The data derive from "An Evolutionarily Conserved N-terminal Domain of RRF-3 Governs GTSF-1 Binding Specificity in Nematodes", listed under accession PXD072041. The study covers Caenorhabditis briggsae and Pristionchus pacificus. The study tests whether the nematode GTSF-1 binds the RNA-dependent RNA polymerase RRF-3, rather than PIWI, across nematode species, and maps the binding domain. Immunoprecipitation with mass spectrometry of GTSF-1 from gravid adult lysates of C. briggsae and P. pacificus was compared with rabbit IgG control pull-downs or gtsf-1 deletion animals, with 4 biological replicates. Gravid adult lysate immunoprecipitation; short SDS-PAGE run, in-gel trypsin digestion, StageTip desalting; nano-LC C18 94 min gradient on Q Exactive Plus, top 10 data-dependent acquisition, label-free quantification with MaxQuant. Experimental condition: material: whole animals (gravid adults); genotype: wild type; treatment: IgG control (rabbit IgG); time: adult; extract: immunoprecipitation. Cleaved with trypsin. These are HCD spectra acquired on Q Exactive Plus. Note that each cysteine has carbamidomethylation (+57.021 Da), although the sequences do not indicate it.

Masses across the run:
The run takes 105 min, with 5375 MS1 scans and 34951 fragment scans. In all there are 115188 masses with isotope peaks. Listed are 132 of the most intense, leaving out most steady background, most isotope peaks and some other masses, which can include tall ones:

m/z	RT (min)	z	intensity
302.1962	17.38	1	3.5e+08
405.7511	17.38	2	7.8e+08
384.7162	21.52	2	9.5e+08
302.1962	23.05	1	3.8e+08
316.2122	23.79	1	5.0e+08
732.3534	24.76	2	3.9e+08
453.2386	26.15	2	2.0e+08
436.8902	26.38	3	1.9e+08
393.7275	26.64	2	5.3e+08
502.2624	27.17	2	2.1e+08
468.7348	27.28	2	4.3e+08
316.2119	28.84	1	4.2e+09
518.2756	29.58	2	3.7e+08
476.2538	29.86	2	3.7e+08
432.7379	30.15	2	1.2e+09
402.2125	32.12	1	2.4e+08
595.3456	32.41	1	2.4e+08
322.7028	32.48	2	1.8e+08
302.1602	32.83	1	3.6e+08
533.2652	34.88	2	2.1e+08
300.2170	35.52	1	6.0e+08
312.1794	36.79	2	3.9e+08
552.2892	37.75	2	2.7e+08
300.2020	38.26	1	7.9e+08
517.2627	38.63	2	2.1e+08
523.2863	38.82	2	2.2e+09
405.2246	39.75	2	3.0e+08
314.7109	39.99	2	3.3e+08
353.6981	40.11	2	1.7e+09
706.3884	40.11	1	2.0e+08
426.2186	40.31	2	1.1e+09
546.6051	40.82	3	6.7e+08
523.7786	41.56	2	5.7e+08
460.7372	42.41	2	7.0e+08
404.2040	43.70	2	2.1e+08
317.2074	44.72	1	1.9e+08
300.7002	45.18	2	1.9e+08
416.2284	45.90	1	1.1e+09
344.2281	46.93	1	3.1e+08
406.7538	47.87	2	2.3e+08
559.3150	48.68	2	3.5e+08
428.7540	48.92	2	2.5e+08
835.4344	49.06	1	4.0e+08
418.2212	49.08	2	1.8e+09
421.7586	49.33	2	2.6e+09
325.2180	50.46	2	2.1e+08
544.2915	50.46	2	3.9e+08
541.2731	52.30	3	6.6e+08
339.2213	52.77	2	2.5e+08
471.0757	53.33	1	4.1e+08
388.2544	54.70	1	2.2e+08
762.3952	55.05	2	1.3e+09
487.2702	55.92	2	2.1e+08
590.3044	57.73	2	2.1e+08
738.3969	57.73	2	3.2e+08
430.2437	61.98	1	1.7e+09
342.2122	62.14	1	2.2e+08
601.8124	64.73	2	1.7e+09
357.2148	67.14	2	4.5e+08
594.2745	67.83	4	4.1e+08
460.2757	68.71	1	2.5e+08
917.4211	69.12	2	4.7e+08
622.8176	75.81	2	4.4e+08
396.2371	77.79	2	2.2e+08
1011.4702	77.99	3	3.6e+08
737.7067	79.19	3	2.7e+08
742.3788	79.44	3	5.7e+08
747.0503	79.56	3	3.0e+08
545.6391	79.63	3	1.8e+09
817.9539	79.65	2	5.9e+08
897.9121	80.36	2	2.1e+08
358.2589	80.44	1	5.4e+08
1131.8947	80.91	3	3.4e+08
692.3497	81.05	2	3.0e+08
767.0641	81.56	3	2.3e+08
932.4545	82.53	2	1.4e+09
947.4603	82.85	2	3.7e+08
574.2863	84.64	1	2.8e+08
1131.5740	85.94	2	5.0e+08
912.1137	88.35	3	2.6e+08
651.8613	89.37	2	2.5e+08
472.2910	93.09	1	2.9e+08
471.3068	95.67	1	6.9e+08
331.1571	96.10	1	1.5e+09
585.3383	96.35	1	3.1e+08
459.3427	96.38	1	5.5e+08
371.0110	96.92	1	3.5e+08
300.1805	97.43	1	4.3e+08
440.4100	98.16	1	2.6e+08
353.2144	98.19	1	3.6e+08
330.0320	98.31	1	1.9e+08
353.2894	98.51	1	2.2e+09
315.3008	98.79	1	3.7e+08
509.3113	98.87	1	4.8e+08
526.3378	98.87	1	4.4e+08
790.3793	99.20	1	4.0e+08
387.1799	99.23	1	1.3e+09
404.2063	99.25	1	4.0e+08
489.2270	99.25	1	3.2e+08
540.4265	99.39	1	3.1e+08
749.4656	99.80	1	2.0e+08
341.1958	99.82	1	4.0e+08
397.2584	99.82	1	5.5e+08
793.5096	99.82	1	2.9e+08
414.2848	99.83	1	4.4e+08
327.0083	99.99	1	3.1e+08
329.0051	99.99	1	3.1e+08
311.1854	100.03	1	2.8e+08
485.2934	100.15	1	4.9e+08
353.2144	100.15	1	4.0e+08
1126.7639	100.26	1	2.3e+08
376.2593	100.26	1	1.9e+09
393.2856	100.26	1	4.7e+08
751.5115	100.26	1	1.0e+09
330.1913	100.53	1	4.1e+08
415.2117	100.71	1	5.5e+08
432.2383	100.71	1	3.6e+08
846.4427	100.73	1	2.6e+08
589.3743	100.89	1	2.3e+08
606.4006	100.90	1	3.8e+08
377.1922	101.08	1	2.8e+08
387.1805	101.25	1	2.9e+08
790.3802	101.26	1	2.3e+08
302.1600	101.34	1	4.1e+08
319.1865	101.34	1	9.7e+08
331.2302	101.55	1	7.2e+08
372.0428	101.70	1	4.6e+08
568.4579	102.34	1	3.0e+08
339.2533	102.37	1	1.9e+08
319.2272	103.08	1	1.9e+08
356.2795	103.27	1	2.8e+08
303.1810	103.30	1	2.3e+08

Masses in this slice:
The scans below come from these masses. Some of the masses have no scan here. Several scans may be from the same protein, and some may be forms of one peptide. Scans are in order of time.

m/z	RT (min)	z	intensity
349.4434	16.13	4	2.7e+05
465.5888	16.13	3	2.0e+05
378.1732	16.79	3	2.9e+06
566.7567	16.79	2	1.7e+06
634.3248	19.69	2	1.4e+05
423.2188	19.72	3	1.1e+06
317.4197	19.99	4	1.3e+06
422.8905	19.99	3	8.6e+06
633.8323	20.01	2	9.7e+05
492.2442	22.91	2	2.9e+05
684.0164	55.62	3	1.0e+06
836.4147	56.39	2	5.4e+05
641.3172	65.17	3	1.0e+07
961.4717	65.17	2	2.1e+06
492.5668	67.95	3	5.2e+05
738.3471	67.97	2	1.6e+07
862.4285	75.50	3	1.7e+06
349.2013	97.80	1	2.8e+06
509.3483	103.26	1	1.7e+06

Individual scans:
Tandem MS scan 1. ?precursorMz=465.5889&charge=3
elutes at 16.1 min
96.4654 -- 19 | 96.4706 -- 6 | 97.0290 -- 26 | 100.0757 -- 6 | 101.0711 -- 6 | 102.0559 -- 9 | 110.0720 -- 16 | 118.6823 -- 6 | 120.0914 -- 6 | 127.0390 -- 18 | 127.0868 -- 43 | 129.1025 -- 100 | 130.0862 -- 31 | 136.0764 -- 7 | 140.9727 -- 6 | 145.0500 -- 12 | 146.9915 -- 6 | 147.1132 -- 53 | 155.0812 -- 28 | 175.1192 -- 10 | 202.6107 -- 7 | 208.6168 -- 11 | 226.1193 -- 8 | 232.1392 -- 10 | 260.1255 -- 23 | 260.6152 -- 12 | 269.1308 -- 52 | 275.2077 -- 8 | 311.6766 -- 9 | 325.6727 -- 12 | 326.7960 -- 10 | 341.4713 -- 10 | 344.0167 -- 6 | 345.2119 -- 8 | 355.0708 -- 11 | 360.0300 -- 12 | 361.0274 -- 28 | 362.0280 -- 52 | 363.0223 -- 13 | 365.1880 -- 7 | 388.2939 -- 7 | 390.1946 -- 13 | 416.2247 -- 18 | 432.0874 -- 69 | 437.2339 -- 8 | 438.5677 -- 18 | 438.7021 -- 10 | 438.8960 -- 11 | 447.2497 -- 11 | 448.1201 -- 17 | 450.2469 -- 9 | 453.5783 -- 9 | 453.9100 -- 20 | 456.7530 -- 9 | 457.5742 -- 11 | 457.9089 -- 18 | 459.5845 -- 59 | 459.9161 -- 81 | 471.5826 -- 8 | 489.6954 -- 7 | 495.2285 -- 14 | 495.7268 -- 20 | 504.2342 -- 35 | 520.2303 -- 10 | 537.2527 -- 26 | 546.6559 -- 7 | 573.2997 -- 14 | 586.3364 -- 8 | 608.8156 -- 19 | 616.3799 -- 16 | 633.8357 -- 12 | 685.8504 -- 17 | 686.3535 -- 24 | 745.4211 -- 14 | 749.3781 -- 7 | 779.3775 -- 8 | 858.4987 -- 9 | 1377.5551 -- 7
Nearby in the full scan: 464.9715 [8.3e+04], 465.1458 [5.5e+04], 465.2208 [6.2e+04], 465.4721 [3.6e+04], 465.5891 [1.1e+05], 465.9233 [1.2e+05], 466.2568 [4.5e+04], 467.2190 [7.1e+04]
Peak annotations: a(1) at 101.0711 | imm(E) at 102.0559 | imm(H) at 110.0720 | y(1)-H2O at 129.1025 | y(1)-NH3 at 130.0862 | y(1) at 147.1132 | b(3)-H2O²⁺ at 202.6107 | b(4)-H2O²⁺ at 260.1255 | b(4)-NH3²⁺ at 260.6152 | b(4)²⁺ at 269.1308 | y(2) at 275.2077 | b(5)²⁺ at 325.6727 | y(3) at 388.2939 | b(6)²⁺ at 390.1946 | b(7)-NH3²⁺ at 438.7021 | precursor-H2O³⁺ at 459.5845 | precursor-NH3³⁺ at 459.9161 | b(8)-H2O²⁺ at 495.2285 | b(8)-NH3²⁺ at 495.7268 | b(8)²⁺ at 504.2342 | b(4)-NH3 at 520.2303 | b(4) at 537.2527 | y(5) at 616.3799 | y(6) at 745.4211 | b(6) at 779.3775 | y(7) at 858.4987
Assignment: QRHDLENNLKK - 0.99
Source protein: Unc-54 (WBGene00117763, A0A2A6B7G8, Pristionchus pacificus)

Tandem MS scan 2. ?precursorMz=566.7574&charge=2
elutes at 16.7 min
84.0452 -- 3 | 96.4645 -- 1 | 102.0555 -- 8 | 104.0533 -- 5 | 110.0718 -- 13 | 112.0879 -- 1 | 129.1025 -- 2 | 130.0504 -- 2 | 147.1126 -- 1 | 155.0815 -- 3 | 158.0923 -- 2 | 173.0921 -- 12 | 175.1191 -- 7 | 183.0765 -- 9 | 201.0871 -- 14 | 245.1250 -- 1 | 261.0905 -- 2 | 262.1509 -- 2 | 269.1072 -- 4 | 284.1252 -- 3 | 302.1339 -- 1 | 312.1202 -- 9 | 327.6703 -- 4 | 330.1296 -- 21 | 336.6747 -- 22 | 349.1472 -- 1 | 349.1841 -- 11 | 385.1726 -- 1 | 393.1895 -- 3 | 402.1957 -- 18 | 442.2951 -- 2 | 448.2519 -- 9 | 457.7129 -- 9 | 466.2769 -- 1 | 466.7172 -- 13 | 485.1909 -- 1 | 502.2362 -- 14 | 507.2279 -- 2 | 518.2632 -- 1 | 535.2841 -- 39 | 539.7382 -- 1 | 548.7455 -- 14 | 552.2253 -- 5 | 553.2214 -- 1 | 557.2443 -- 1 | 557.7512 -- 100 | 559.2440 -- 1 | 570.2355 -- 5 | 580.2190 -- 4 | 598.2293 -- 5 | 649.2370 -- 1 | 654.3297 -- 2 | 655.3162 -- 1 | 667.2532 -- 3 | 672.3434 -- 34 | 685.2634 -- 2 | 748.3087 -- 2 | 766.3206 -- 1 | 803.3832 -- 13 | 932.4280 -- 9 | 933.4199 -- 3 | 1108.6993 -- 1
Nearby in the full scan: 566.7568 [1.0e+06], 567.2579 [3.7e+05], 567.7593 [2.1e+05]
Peak annotations: imm(E-H2O) at 84.0452 | a(1) at 102.0555 | imm(M) at 104.0533 | imm(H) at 110.0718 | imm(R-NH3) at 112.0879 | y(1)-NH3 at 158.0923 | a(2) at 173.0921 | y(1) at 175.1191 | b(2)-H2O at 183.0765 | b(2) at 201.0871 | y(2)-NH3 at 245.1250 | int(EM) at 261.0905 | y(2) at 262.1509 | int(MH) at 269.1072 | a(3) at 302.1339 | b(3)-H2O at 312.1202 | y(6)-H2O²⁺ at 327.6703 | b(3) at 330.1296 | y(6)²⁺ at 336.6747 | y(3) at 349.1841 | y(7)-H2O²⁺ at 393.1895 | y(7)²⁺ at 402.1957 | y(4) at 448.2519 | y(8)-H2O²⁺ at 457.7129 | y(8)²⁺ at 466.7172 | y(9)²⁺ at 502.2362 | y(5) at 535.2841 | precursor-H2O²⁺ at 557.7512 | a(5) at 570.2355 | b(5)-H2O at 580.2190 | b(5) at 598.2293 | y(6)-H2O at 654.3297 | y(6)-NH3 at 655.3162 | b(6)-H2O at 667.2532 | y(6) at 672.3434 | b(6) at 685.2634 | b(7)-H2O at 766.3206 | y(7) at 803.3832 | y(8) at 932.4280
Assignment: EAEMHSVSSR - 0.99
Source protein: Unc-54 (WBGene00117763, A0A2A6B7G8, Pristionchus pacificus)

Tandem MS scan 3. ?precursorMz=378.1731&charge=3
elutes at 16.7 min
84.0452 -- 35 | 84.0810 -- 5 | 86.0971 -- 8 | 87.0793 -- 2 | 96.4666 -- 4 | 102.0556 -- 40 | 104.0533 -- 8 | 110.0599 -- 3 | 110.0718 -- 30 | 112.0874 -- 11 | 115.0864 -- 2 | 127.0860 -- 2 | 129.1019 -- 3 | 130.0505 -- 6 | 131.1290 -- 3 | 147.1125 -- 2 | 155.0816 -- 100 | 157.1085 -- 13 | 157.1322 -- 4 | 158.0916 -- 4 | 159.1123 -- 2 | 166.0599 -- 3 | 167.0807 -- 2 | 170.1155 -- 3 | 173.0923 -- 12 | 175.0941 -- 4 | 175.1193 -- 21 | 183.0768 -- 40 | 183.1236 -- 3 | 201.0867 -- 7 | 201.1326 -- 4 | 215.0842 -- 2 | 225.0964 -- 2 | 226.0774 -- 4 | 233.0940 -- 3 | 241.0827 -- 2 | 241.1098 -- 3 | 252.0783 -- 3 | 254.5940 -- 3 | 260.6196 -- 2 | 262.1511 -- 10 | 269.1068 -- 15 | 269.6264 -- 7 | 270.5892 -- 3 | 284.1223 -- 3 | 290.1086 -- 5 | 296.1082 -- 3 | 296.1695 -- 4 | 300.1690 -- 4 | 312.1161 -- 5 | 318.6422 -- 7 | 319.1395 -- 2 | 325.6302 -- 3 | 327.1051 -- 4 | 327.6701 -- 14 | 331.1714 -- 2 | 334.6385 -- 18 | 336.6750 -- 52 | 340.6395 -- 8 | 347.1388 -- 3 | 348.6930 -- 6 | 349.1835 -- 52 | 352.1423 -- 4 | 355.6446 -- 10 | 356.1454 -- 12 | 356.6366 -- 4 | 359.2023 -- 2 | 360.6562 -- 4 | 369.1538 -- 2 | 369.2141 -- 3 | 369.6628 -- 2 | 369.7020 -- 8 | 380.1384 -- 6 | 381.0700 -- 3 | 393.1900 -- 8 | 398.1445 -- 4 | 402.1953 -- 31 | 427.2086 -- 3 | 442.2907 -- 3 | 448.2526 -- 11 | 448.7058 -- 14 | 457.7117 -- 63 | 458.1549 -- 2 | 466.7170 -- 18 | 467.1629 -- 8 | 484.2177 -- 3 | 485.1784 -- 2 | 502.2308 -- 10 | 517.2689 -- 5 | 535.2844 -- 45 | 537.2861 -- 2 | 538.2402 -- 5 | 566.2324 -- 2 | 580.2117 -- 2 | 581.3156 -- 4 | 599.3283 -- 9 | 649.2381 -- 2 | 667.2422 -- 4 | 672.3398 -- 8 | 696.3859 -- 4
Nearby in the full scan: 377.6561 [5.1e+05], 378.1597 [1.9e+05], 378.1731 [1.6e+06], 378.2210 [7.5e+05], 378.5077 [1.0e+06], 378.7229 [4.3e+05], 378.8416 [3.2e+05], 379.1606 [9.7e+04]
Same neutral mass as scan 2, in a different charge state and at about the same time. Recurring here: scan 2's y(3), y(4), y(5), y(6), y(6)²⁺, y(7)²⁺, y(8)²⁺ and y(9)²⁺.
Peak annotations: imm(E-H2O) at 84.0452 | a(1) at 102.0556 | imm(M) at 104.0533 | imm(H) at 110.0718 | imm(R-NH3) at 112.0874 | y(1)-H2O at 157.1085 | y(1)-NH3 at 158.0916 | a(2) at 173.0923 | y(3)²⁺ at 175.0941 | y(1) at 175.1193 | b(2)-H2O at 183.0768 | b(2) at 201.0867 | int(HS) at 225.0964 | int(MH-CO) at 241.1098 | y(2) at 262.1511 | int(MH) at 269.1068 | b(3)-H2O at 312.1161 | y(6)-H2O²⁺ at 327.6701 | y(3)-H2O at 331.1714 | y(6)²⁺ at 336.6750 | y(3) at 349.1835 | y(7)-H2O²⁺ at 393.1900 | y(7)²⁺ at 402.1953 | y(4) at 448.2526 | y(8)-H2O²⁺ at 457.7117 | y(8)²⁺ at 466.7170 | int(EMHS) at 485.1784 | y(9)²⁺ at 502.2308 | y(5)-H2O at 517.2689 | y(5) at 535.2844 | y(6) at 672.3398
Assignment: EAEMHSVSSR - 0.99
Source protein: Unc-54 (WBGene00117763, A0A2A6B7G8, Pristionchus pacificus)

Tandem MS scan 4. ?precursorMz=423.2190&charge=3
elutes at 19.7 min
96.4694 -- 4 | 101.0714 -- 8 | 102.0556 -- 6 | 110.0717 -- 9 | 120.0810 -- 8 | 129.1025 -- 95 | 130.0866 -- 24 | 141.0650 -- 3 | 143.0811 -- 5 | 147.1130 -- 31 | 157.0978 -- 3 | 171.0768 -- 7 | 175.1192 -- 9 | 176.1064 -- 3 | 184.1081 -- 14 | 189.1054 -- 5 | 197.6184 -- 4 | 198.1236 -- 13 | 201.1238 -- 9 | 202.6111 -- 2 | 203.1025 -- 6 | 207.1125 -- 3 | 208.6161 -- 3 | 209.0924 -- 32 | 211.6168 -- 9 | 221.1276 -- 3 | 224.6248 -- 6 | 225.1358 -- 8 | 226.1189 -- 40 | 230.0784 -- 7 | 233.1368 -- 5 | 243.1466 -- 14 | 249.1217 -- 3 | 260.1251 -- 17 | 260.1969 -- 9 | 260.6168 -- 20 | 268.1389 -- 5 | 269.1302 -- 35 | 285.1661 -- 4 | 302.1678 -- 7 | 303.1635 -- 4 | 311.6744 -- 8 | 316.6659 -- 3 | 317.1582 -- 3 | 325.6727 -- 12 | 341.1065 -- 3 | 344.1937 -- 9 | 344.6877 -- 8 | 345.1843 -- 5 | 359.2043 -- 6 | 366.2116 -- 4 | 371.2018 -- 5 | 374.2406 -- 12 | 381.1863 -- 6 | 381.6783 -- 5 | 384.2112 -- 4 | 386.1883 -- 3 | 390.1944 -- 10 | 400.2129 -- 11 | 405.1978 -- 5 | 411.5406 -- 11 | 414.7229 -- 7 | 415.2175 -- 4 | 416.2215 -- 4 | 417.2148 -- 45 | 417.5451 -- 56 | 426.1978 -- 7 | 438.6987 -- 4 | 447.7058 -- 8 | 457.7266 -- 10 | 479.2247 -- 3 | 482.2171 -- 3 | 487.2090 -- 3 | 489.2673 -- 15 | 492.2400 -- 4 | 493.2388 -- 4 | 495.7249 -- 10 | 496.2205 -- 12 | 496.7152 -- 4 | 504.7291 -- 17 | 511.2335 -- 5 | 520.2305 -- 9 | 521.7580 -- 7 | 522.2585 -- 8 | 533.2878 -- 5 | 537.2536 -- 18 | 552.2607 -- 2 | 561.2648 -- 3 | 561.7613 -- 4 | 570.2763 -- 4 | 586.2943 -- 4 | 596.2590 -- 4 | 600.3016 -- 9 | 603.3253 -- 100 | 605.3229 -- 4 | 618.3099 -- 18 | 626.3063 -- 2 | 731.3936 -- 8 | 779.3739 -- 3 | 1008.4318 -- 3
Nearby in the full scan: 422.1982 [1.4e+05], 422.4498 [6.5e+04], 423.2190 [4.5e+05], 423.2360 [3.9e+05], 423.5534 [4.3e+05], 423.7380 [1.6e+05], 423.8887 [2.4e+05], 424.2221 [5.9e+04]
Compared with scan 1, this peptide measures about 127.11 Da lighter. Recurring here: scan 1's b(4), b(4)²⁺, b(5)²⁺, b(6), b(6)²⁺ and y(1). Shifted by that mass: that scan's y(5) to 489.2673 (y(4) here), y(6) to 618.3099 (y(5) here), y(7) to 731.3936 (y(6) here).
Peak annotations: a(1) at 101.0714 | imm(E) at 102.0556 | imm(H) at 110.0717 | y(1)-H2O at 129.1025 | y(1)-NH3 at 130.0866 | y(1) at 147.1130 | b(3)-H2O²⁺ at 202.6111 | b(3)-NH3²⁺ at 203.1025 | b(3)²⁺ at 211.6168 | int(N(+0.98)N) at 230.0784 | b(4)-H2O²⁺ at 260.1251 | y(2) at 260.1969 | b(4)-NH3²⁺ at 260.6168 | b(2)-NH3 at 268.1389 | b(4)²⁺ at 269.1302 | b(2) at 285.1661 | b(5)-H2O²⁺ at 316.6659 | b(5)-NH3²⁺ at 317.1582 | b(5)²⁺ at 325.6727 | y(3) at 374.2406 | b(6)-H2O²⁺ at 381.1863 | b(6)-NH3²⁺ at 381.6783 | b(6)²⁺ at 390.1944 | b(3)-NH3 at 405.1978 | precursor-H2O³⁺ at 417.2148 | precursor-NH3³⁺ at 417.5451 | b(7)-H2O²⁺ at 438.6987 | b(7)²⁺ at 447.7058 | y(4) at 489.2673 | y(8)²⁺ at 492.2400 | b(8)-H2O²⁺ at 495.7249 | b(8)-NH3²⁺ at 496.2205 | b(8)²⁺ at 504.7291 | b(4)-NH3 at 520.2305 | b(4) at 537.2536 | b(9)-H2O²⁺ at 552.2607 | b(9)²⁺ at 561.2648 | b(9)²⁺ 13C at 561.7613 | y(5)-H2O at 600.3016 | y(5) at 618.3099 | y(6) at 731.3936 | b(6) at 779.3739
Assignment: QRHDLEN(+0.98)NLK - 0.99
Source protein: Unc-54 (WBGene00117763, A0A2A6B7G8, Pristionchus pacificus)

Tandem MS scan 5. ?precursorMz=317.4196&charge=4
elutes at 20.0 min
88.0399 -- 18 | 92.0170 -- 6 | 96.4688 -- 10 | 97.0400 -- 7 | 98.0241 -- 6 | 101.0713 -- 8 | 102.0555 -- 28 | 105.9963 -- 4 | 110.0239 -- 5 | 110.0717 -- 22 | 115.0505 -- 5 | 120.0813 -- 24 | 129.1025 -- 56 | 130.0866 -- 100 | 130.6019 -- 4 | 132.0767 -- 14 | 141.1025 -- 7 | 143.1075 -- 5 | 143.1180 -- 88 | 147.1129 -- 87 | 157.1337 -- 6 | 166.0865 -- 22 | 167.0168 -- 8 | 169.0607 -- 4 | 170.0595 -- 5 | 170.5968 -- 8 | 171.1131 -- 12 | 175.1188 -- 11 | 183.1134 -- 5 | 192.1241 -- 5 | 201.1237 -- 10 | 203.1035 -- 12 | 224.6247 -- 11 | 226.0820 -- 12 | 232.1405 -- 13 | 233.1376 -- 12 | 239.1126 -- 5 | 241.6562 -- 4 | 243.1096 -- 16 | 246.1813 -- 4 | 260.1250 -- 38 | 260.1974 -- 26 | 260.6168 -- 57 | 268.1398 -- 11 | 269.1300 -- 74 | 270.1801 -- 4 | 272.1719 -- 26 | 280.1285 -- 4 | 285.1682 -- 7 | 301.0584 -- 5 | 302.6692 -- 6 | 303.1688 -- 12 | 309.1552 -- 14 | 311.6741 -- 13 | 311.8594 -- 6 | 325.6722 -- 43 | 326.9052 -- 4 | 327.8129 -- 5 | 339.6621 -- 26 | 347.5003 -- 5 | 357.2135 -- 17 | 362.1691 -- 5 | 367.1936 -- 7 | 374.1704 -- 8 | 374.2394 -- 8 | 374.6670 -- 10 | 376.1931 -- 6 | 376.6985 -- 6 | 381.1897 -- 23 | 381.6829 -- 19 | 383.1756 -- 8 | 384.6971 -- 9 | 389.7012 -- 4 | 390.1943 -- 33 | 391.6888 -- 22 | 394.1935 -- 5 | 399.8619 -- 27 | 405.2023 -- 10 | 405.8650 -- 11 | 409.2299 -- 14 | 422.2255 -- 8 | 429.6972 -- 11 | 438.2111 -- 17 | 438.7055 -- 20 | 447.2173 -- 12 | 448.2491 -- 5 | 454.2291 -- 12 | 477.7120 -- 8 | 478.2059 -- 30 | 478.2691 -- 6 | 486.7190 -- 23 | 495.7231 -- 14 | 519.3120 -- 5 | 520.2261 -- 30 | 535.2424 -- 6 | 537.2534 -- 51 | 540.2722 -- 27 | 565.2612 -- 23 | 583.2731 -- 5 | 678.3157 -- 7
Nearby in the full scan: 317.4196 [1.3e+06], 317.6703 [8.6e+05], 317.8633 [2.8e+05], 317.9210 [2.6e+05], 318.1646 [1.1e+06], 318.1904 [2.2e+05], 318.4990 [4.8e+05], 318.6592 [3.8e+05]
Compared with scan 4, the neutral mass is about 0.99 Da lighter. Shared peaks include scan 4's b(2), b(4), b(4)²⁺, b(5)²⁺, b(6)²⁺, y(1), y(2) and y(3). Shifted by that mass, divided by the ion's charge: scan 4's b(7)²⁺ to 447.2173.
Peak annotations: imm(D) at 88.0399 | a(1) at 101.0713 | imm(E) at 102.0555 | imm(H) at 110.0717 | y(1)-H2O at 129.1025 | y(1)-NH3 at 130.0866 | y(2)²⁺ at 130.6019 | y(1) at 147.1129 | b(3)-NH3²⁺ at 203.1035 | b(4)-H2O²⁺ at 260.1250 | y(2) at 260.1974 | b(4)-NH3²⁺ at 260.6168 | b(2)-NH3 at 268.1398 | b(4)²⁺ at 269.1300 | b(2) at 285.1682 | b(5)²⁺ at 325.6722 | y(3)-NH3 at 357.2135 | y(3) at 374.2394 | b(6)-H2O²⁺ at 381.1897 | b(6)-NH3²⁺ at 381.6829 | b(6)²⁺ at 390.1943 | b(3)-NH3 at 405.2023 | b(3) at 422.2255 | b(7)-H2O²⁺ at 438.2111 | b(7)-NH3²⁺ at 438.7055 | b(7)²⁺ at 447.2173 | b(8)-NH3²⁺ at 495.7231 | b(4)-NH3 at 520.2261 | b(4) at 537.2534
Assignment: QRHDLENNLK - 0.99
Source protein: Unc-54 (WBGene00117763, A0A2A6B7G8, Pristionchus pacificus)

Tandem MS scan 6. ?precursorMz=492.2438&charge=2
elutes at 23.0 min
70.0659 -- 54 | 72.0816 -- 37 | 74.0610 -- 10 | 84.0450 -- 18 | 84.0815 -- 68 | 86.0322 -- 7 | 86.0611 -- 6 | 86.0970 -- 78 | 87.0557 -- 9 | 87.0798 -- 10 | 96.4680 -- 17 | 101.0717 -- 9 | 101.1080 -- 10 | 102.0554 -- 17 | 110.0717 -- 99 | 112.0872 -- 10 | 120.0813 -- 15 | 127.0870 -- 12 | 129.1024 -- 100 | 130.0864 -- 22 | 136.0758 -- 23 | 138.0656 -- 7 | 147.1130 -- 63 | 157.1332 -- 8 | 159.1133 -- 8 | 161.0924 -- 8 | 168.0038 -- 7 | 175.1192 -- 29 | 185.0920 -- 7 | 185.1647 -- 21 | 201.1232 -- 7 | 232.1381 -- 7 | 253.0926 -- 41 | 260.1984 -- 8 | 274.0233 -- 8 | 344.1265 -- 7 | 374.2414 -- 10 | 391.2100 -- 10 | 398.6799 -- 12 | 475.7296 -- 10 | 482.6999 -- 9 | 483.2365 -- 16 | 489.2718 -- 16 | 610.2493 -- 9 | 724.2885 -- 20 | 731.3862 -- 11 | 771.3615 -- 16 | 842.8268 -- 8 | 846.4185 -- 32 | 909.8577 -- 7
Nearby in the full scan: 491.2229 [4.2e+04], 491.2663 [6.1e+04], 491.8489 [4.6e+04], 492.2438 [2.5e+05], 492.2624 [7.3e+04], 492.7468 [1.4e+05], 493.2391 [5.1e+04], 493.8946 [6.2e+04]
Compared with scan 4, this peptide measures about 284.16 Da lighter. Recurring here: scan 4's y(1), y(2), y(3), y(4) and y(6). Moved by the same mass: that scan's b(4) to 253.0926 (b(2) here).
Peak annotations: imm(E-H2O) at 84.0450 | imm(K-NH3) at 84.0815 | imm(L/I) at 86.0970 | imm(N) at 87.0557 | imm(K) at 101.1080 | imm(E) at 102.0554 | imm(H) at 110.0717 | y(1)-H2O at 129.1024 | y(1)-NH3 at 130.0864 | y(1) at 147.1130 | b(2) at 253.0926 | y(2) at 260.1984 | y(3) at 374.2414 | precursor-H2O²⁺ at 483.2365 | y(4) at 489.2718 | b(5) at 610.2493 | b(6) at 724.2885 | y(6) at 731.3862 | y(7) at 846.4185
Assignment: HDLEN(+0.98)NLK - 0.98
Source protein: Unc-54 (WBGene00117763, A0A2A6B7G8, Pristionchus pacificus)

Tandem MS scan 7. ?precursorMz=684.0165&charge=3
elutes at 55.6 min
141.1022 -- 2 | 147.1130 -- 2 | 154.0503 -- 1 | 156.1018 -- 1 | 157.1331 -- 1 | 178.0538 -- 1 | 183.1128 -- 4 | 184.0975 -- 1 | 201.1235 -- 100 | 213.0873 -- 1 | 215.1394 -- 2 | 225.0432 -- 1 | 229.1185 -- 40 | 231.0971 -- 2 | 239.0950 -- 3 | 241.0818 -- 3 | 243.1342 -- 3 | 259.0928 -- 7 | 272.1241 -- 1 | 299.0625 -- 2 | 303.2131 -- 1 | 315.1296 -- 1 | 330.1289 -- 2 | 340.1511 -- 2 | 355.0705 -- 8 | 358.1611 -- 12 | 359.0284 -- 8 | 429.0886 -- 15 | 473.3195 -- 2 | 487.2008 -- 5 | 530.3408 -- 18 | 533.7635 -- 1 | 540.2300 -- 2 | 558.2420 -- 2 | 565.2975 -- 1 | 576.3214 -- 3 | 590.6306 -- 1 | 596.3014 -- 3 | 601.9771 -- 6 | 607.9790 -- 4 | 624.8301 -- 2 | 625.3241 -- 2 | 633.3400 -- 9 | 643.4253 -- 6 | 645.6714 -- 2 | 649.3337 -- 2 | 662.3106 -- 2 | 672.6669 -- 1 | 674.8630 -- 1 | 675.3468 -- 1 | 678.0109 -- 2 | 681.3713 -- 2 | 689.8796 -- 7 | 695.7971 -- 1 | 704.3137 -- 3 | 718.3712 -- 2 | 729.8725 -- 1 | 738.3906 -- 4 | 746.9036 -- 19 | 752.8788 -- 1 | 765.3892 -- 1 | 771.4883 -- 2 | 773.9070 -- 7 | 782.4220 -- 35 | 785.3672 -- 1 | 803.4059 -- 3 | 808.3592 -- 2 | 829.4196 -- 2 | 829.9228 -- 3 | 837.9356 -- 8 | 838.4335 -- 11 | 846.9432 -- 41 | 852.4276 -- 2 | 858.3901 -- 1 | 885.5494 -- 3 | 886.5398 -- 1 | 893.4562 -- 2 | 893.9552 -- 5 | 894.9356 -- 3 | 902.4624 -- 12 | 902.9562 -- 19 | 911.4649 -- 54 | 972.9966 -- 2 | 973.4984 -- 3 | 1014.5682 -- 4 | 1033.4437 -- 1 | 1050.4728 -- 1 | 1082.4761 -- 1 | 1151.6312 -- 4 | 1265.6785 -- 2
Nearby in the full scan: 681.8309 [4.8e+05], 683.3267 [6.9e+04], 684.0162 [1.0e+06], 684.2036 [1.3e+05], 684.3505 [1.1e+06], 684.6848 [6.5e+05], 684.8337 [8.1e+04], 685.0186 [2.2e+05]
Peak annotations: y(1) at 147.1130 | a(2) at 201.1235 | int(LE-CO) at 215.1394 | b(2) at 229.1185 | int(EE-CO) at 231.0971 | int(EE-H2O) at 241.0818 | int(LE) at 243.1342 | int(EE) at 259.0928 | y(2) at 303.2131 | int(EAN) at 315.1296 | int(EEA) at 330.1289 | b(3)-H2O at 340.1511 | b(3) at 358.1611 | y(4) at 473.3195 | b(4) at 487.2008 | y(5) at 530.3408 | b(5)-H2O at 540.2300 | b(5) at 558.2420 | y(10)²⁺ at 576.3214 | y(16)³⁺ at 607.9790 | y(11)-NH3²⁺ at 624.8301 | y(11)²⁺ at 633.3400 | y(6) at 643.4253 | y(17)³⁺ at 645.6714 | precursor-H2O³⁺ at 678.0109 | y(12)-NH3²⁺ at 681.3713 | y(12)²⁺ at 689.8796 | b(12)-NH3²⁺ at 695.7971 | b(12)²⁺ at 704.3137 | y(13)-NH3²⁺ at 738.3906 | y(13)²⁺ at 746.9036 | y(7) at 771.4883 | y(14)-NH3²⁺ at 773.9070 | y(14)²⁺ at 782.4220 | b(7) at 785.3672 | y(15)-H2O²⁺ at 837.9356 | y(15)-NH3²⁺ at 838.4335 | y(15)²⁺ at 846.9432 | y(16)-H2O²⁺ at 902.4624 | y(16)-NH3²⁺ at 902.9562 | y(16)²⁺ at 911.4649 | y(9) at 1014.5682 | y(10) at 1151.6312 | y(11) at 1265.6785
Assignment: DLEEANLNHENQLGGLRK - 0.99
Source protein: Unc-54 (WBGene00117763, A0A2A6B7G8, Pristionchus pacificus)

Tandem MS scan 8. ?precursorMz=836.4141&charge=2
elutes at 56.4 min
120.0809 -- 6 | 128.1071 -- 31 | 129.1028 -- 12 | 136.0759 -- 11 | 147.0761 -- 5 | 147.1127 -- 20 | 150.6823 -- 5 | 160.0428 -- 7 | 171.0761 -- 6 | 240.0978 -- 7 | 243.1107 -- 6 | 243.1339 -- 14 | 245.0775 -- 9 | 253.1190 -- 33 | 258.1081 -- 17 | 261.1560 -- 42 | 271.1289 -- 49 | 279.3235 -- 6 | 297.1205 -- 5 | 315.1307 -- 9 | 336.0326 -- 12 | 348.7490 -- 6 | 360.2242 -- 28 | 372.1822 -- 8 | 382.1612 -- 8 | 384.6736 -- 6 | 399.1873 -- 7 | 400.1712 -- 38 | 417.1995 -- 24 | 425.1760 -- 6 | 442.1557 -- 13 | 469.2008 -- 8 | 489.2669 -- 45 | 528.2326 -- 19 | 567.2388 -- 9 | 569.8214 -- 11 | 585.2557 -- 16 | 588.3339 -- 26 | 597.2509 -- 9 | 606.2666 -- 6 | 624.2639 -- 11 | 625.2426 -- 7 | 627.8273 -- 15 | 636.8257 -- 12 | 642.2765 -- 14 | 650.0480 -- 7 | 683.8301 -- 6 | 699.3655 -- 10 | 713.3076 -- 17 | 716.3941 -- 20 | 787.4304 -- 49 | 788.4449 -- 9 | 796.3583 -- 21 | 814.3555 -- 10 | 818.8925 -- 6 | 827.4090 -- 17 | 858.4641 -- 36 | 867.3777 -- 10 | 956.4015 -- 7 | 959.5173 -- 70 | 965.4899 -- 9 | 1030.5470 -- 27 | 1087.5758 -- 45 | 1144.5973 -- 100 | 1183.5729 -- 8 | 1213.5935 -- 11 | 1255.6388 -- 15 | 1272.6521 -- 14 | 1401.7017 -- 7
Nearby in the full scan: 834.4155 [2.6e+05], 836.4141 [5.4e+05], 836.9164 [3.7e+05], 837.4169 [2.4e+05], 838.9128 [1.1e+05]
Peak annotations: a(1) at 128.1071 | y(1)-H2O at 129.1028 | y(1) at 147.1127 | int(EQ-H2O) at 240.0978 | int(QGG) at 243.1107 | a(2) at 243.1339 | int(DE) at 245.0775 | b(2)-H2O at 253.1190 | int(EQ) at 258.1081 | y(2) at 261.1560 | b(2) at 271.1289 | int(EQG-H2O) at 297.1205 | int(EQG) at 315.1307 | y(3) at 360.2242 | a(3) at 372.1822 | b(3)-H2O at 382.1612 | b(3) at 400.1712 | y(4) at 489.2669 | b(4) at 528.2326 | b(5)-H2O at 567.2388 | b(5) at 585.2557 | y(5) at 588.3339 | b(6)-H2O at 624.2639 | b(6)-NH3 at 625.2426 | y(13)-H2O²⁺ at 627.8273 | y(13)²⁺ at 636.8257 | b(6) at 642.2765 | y(6)-NH3 at 699.3655 | b(7) at 713.3076 | y(6) at 716.3941 | y(7) at 787.4304 | b(8)-H2O at 796.3583 | b(8) at 814.3555 | precursor-H2O²⁺ at 827.4090 | y(8) at 858.4641 | b(9)-H2O at 867.3777 | y(9) at 959.5173 | y(10) at 1030.5470 | y(11) at 1087.5758 | y(12) at 1144.5973 | b(12) at 1183.5729 | y(13)-NH3 at 1255.6388 | y(13) at 1272.6521 | y(14) at 1401.7017
Assignment: (+42.01)-LDEQGGATAAQVEVNK - 0.75; else other - 0.25
Source protein: Unc-54 (WBGene00117763, A0A2A6B7G8, Pristionchus pacificus), if the peptide is right

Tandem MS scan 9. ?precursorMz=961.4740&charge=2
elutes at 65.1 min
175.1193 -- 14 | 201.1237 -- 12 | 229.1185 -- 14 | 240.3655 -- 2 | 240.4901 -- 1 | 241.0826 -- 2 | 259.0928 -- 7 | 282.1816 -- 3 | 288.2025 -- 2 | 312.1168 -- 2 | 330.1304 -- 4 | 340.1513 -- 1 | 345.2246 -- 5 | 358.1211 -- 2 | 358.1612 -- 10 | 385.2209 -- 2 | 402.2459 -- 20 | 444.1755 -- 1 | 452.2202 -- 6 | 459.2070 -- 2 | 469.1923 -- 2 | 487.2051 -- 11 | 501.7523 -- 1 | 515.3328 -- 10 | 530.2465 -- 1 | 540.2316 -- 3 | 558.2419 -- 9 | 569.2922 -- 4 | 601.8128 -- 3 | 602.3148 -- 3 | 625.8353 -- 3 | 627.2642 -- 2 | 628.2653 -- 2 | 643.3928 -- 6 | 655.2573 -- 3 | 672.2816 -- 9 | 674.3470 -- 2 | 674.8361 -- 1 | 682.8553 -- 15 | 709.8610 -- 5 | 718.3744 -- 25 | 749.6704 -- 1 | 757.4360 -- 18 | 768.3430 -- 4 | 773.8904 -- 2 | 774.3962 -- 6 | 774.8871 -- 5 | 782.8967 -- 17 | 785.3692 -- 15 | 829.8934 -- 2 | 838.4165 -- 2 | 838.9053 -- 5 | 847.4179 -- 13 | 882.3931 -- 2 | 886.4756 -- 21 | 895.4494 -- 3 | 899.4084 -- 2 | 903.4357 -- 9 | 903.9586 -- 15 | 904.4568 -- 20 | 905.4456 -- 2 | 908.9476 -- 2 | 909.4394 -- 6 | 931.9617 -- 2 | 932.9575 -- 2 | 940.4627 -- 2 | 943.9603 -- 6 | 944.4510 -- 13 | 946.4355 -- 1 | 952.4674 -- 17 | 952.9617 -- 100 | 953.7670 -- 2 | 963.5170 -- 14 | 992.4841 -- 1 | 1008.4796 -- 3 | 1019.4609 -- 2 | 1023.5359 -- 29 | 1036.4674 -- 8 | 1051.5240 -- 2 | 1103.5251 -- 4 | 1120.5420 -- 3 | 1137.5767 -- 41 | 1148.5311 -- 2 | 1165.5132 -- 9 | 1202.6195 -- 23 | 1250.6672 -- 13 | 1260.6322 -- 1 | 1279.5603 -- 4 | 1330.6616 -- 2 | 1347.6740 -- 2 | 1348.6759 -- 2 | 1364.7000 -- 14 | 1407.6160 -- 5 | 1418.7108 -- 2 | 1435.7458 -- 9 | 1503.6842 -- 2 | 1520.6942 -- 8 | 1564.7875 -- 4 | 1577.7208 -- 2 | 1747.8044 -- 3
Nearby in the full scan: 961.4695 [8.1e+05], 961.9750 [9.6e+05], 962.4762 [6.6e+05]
Against scan 7, this peptide measures about 128.09 Da lighter. Recurring here: that scan's b(2), b(3), b(4), b(5) and b(7). Shifted by that mass: scan 7's y(2) to 175.1193 (y(1) here), y(4) to 345.2246 (y(3) here), y(5) to 402.2459 (y(4) here), y(6) to 515.3328 (y(5) here), y(7) to 643.3928 (y(6) here).
Peak annotations: y(1) at 175.1193 | a(2) at 201.1237 | b(2) at 229.1185 | int(EE-H2O) at 241.0826 | int(EE) at 259.0928 | y(2) at 288.2025 | int(EEA-H2O) at 312.1168 | int(EEA) at 330.1304 | b(3)-H2O at 340.1513 | y(3) at 345.2246 | b(3) at 358.1612 | y(4)-NH3 at 385.2209 | y(4) at 402.2459 | int(EEAN) at 444.1755 | a(4) at 459.2070 | b(4)-H2O at 469.1923 | b(4) at 487.2051 | y(5) at 515.3328 | a(5) at 530.2465 | b(5)-H2O at 540.2316 | b(5) at 558.2419 | y(10)²⁺ at 569.2922 | y(11)²⁺ at 625.8353 | y(6) at 643.3928 | b(6)-NH3 at 655.2573 | b(6) at 672.2816 | y(12)-NH3²⁺ at 674.3470 | y(12)²⁺ at 682.8553 | y(13)-NH3²⁺ at 709.8610 | y(13)²⁺ at 718.3744 | y(7) at 757.4360 | b(7)-NH3 at 768.3430 | y(14)-H2O²⁺ at 773.8904 | y(14)²⁺ at 782.8967 | b(7) at 785.3692 | y(15)-H2O²⁺ at 838.4165 | y(15)-NH3²⁺ at 838.9053 | y(15)²⁺ at 847.4179 | b(8)-NH3 at 882.3931 | y(8) at 886.4756 | y(16)-NH3²⁺ at 895.4494 | b(8) at 899.4084 | y(16)²⁺ at 903.9586 | y(16)²⁺ 13C at 904.4568 | precursor-H2O²⁺ at 952.4674 | precursor-NH3²⁺ at 952.9617 | a(9) at 1008.4796 | y(9) at 1023.5359 | b(9) at 1036.4674 | y(10)-NH3 at 1120.5420 | y(10) at 1137.5767 | b(10) at 1165.5132 | y(11) at 1250.6672 | b(11) at 1279.5603 | y(12)-NH3 at 1347.6740 | y(12)-NH3 13C at 1348.6759 | y(12) at 1364.7000 | b(12) at 1407.6160 | y(13)-NH3 at 1418.7108 | y(13) at 1435.7458 | b(13)-NH3 at 1503.6842 | b(13) at 1520.6942 | y(14) at 1564.7875 | b(14) at 1577.7208
Assignment: DLEEANLNHENQLGGLR - 0.99
Source protein: Unc-54 (WBGene00117763, A0A2A6B7G8, Pristionchus pacificus)

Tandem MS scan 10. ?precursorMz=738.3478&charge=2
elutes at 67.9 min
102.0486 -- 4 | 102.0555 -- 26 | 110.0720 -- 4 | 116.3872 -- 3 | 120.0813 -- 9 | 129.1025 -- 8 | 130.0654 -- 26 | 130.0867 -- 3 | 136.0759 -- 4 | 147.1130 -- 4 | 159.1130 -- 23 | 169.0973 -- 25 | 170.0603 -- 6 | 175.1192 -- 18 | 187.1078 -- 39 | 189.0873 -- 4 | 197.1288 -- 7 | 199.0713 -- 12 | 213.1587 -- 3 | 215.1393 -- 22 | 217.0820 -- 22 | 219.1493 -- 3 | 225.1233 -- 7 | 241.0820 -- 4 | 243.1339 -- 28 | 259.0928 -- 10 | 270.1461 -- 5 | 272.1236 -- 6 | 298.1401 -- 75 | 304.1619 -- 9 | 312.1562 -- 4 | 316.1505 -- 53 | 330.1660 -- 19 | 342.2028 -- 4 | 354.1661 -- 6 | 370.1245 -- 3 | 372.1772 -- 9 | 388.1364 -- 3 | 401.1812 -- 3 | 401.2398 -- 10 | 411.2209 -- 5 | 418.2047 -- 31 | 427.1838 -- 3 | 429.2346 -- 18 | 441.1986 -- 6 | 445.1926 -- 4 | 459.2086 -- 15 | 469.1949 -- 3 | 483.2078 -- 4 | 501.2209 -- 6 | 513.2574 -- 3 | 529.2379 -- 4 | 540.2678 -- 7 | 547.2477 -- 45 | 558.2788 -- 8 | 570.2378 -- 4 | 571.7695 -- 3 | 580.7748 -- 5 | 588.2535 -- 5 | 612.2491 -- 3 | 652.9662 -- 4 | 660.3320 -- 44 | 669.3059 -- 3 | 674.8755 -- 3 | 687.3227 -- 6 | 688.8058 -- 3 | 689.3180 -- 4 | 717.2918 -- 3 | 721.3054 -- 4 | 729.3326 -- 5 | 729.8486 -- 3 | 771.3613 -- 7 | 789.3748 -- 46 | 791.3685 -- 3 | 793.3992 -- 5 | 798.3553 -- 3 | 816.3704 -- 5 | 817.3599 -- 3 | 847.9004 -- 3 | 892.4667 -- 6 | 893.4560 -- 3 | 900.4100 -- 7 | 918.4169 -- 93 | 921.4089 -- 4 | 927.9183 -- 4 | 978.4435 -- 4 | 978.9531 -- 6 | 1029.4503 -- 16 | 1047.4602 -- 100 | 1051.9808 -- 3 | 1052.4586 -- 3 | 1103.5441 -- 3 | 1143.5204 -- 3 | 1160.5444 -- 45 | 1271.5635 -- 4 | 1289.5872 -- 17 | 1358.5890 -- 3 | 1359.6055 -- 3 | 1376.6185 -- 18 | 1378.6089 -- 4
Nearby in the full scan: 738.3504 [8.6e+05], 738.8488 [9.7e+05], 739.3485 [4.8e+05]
Peak annotations: imm(E) at 102.0555 | a(2) at 159.1130 | b(2)-H2O at 169.0973 | y(1) at 175.1192 | b(2) at 187.1078 | int(SE-CO) at 189.0873 | int(SE-H2O) at 199.0713 | int(EL-CO) at 215.1393 | int(SE) at 217.0820 | int(EL-H2O) at 225.1233 | int(EE-H2O) at 241.0820 | int(EL) at 243.1339 | int(EE) at 259.0928 | b(3)-H2O at 298.1401 | y(2) at 304.1619 | int(SEL-H2O) at 312.1562 | b(3) at 316.1505 | int(SEL) at 330.1660 | int(ELE-H2O) at 354.1661 | int(EEE-H2O) at 370.1245 | int(ELE) at 372.1772 | int(EEE) at 388.1364 | y(3)-NH3 at 401.1812 | a(4) at 401.2398 | b(4)-H2O at 411.2209 | y(3) at 418.2047 | b(4) at 429.2346 | int(SELE) at 459.2086 | int(ELEE) at 501.2209 | y(4)-H2O at 529.2379 | b(5)-H2O at 540.2678 | y(4) at 547.2477 | b(5) at 558.2788 | y(9)-H2O²⁺ at 571.7695 | y(9)²⁺ at 580.7748 | y(5) at 660.3320 | b(6)-H2O at 669.3059 | b(6) at 687.3227 | y(6)-H2O at 771.3613 | y(6) at 789.3748 | b(7)-H2O at 798.3553 | b(7) at 816.3704 | y(7)-H2O at 900.4100 | y(7) at 918.4169 | y(8)-H2O at 1029.4503 | y(8) at 1047.4602 | y(9)-NH3 at 1143.5204 | y(9) at 1160.5444 | y(10) at 1289.5872 | y(11) at 1376.6185
Assignment: VSELEEELENER - 0.99
Source protein: Unc-54 (WBGene00117763, A0A2A6B7G8, Pristionchus pacificus)

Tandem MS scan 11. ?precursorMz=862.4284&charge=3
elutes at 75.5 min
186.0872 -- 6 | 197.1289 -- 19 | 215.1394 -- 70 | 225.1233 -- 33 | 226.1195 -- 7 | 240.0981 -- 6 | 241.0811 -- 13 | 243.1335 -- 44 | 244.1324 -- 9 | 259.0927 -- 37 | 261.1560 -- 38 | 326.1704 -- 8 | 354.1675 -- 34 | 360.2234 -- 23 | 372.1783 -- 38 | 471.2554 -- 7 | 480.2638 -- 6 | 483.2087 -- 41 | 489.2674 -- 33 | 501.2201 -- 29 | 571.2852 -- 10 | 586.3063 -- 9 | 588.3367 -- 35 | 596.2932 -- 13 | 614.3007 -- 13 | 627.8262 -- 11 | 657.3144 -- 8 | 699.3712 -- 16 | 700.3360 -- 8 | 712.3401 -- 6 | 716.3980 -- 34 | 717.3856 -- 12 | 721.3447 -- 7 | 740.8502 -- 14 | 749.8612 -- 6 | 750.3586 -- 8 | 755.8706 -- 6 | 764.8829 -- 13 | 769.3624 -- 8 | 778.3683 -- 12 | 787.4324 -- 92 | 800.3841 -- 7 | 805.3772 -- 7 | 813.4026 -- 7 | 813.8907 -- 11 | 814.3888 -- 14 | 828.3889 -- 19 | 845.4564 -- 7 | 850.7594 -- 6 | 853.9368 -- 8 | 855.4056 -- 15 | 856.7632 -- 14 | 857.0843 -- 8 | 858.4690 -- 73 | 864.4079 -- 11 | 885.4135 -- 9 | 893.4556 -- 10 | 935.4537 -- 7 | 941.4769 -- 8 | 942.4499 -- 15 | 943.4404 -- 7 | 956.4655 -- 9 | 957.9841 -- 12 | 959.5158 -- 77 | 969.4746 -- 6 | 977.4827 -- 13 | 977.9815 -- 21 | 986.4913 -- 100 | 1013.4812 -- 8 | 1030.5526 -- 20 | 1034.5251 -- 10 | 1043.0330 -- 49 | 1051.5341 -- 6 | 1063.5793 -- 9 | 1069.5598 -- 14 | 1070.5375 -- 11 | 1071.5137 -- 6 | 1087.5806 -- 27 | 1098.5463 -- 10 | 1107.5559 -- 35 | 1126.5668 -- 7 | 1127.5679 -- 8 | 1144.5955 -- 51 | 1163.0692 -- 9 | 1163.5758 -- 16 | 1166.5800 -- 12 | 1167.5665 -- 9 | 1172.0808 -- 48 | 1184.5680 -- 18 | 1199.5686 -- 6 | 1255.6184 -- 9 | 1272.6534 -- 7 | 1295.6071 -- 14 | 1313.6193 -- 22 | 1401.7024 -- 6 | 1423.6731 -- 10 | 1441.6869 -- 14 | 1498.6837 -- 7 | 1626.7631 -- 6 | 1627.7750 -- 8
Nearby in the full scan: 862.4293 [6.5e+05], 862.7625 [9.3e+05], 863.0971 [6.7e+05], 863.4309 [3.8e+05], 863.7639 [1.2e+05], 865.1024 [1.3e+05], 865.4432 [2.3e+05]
Peak annotations: int(QG) at 186.0872 | a(2) at 215.1394 | b(2)-H2O at 225.1233 | int(EE-H2O) at 241.0811 | b(2) at 243.1335 | y(2)-NH3 at 244.1324 | int(EE) at 259.0927 | y(2) at 261.1560 | b(3)-H2O at 354.1675 | y(3) at 360.2234 | b(3) at 372.1783 | y(4)-H2O at 471.2554 | y(9)²⁺ at 480.2638 | b(4)-H2O at 483.2087 | y(4) at 489.2674 | b(4) at 501.2201 | a(5) at 586.3063 | y(5) at 588.3367 | b(5)-H2O at 596.2932 | b(5) at 614.3007 | y(13)-H2O²⁺ at 627.8262 | b(11)²⁺ at 657.3144 | y(6)-NH3 at 699.3712 | b(12)-H2O²⁺ at 712.3401 | y(6) at 716.3980 | b(12)²⁺ at 721.3447 | b(13)-H2O²⁺ at 740.8502 | b(13)²⁺ at 749.8612 | y(15)-NH3²⁺ at 750.3586 | b(14)-H2O²⁺ at 769.3624 | b(14)²⁺ at 778.3683 | y(7) at 787.4324 | b(15)-NH3²⁺ at 805.3772 | b(15)²⁺ at 813.8907 | b(15)²⁺ 13C at 814.3888 | b(16)-H2O²⁺ at 855.4056 | precursor-NH3³⁺ at 856.7632 | y(8) at 858.4690 | b(16)²⁺ at 864.4079 | y(17)²⁺ at 893.4556 | b(18)²⁺ at 935.4537 | b(8) at 956.4655 | y(18)²⁺ at 957.9841 | y(9) at 959.5158 | y(19)-H2O²⁺ at 977.4827 | y(19)-NH3²⁺ at 977.9815 | y(19)²⁺ at 986.4913 | y(10) at 1030.5526 | y(20)-NH3²⁺ at 1034.5251 | y(20)²⁺ at 1043.0330 | b(9)-H2O at 1051.5341 | b(9) at 1069.5598 | y(11)-NH3 at 1070.5375 | y(11) at 1087.5806 | y(21)-H2O²⁺ at 1098.5463 | y(21)²⁺ at 1107.5559 | y(12)-H2O at 1126.5668 | y(12)-NH3 at 1127.5679 | y(12) at 1144.5955 | b(22)²⁺ at 1163.0692 | y(22)-NH3²⁺ at 1163.5758 | b(10)-H2O at 1166.5800 | b(10)-NH3 at 1167.5665 | y(22)²⁺ at 1172.0808 | b(10) at 1184.5680 | y(13)-NH3 at 1255.6184 | y(13) at 1272.6534 | b(11)-H2O at 1295.6071 | b(11) at 1313.6193 | y(14) at 1401.7024 | b(12)-H2O at 1423.6731 | b(12) at 1441.6869 | b(13) at 1498.6837 | b(15) at 1626.7631 | b(15) 13C at 1627.7750
Assignment: ELEELGERLDEQGGATAAQVEVNK - 0.99
Source protein: Unc-54 (WBGene00117763, A0A2A6B7G8, Pristionchus pacificus)

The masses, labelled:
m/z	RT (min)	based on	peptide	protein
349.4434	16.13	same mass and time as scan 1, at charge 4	QRHDLENNLKK	Unc-54 (A0A2A6B7G8)
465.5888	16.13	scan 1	QRHDLENNLKK	Unc-54 (A0A2A6B7G8)
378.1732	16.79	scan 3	EAEMHSVSSR	Unc-54 (A0A2A6B7G8)
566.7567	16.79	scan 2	EAEMHSVSSR	Unc-54 (A0A2A6B7G8)
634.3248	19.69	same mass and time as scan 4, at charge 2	QRHDLEN(+0.98)NLK	Unc-54 (A0A2A6B7G8)
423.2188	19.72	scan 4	QRHDLEN(+0.98)NLK	Unc-54 (A0A2A6B7G8)
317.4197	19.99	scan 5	QRHDLENNLK	Unc-54 (A0A2A6B7G8)
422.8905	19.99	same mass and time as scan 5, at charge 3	QRHDLENNLK	Unc-54 (A0A2A6B7G8)
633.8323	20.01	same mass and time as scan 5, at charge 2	QRHDLENNLK	Unc-54 (A0A2A6B7G8)
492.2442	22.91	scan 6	HDLEN(+0.98)NLK	Unc-54 (A0A2A6B7G8)
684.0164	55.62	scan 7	DLEEANLNHENQLGGLRK	Unc-54 (A0A2A6B7G8)
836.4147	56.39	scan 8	(+42.01)-LDEQGGATAAQVEVNK (uncertain)	Unc-54 (A0A2A6B7G8), if the peptide is right
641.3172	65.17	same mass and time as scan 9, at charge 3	DLEEANLNHENQLGGLR	Unc-54 (A0A2A6B7G8)
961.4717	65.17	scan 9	DLEEANLNHENQLGGLR	Unc-54 (A0A2A6B7G8)
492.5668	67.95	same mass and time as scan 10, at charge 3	VSELEEELENER	Unc-54 (A0A2A6B7G8)
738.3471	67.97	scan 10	VSELEEELENER	Unc-54 (A0A2A6B7G8)
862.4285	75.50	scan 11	ELEELGERLDEQGGATAAQVEVNK	Unc-54 (A0A2A6B7G8)
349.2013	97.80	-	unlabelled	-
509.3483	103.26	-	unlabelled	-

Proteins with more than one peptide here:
- Scans 1, 2, 3, 4, 5, 6, 7, 9, 10 and 11: 8 peptides of Unc-54 (WBGene00117763, A0A2A6B7G8, Pristionchus pacificus). These scans cover residues 1091-1101, 1103-1112, 1134-1145, 1161-1184 and 1196-1213 of its 1973 residues. Scan 8 may belong here too.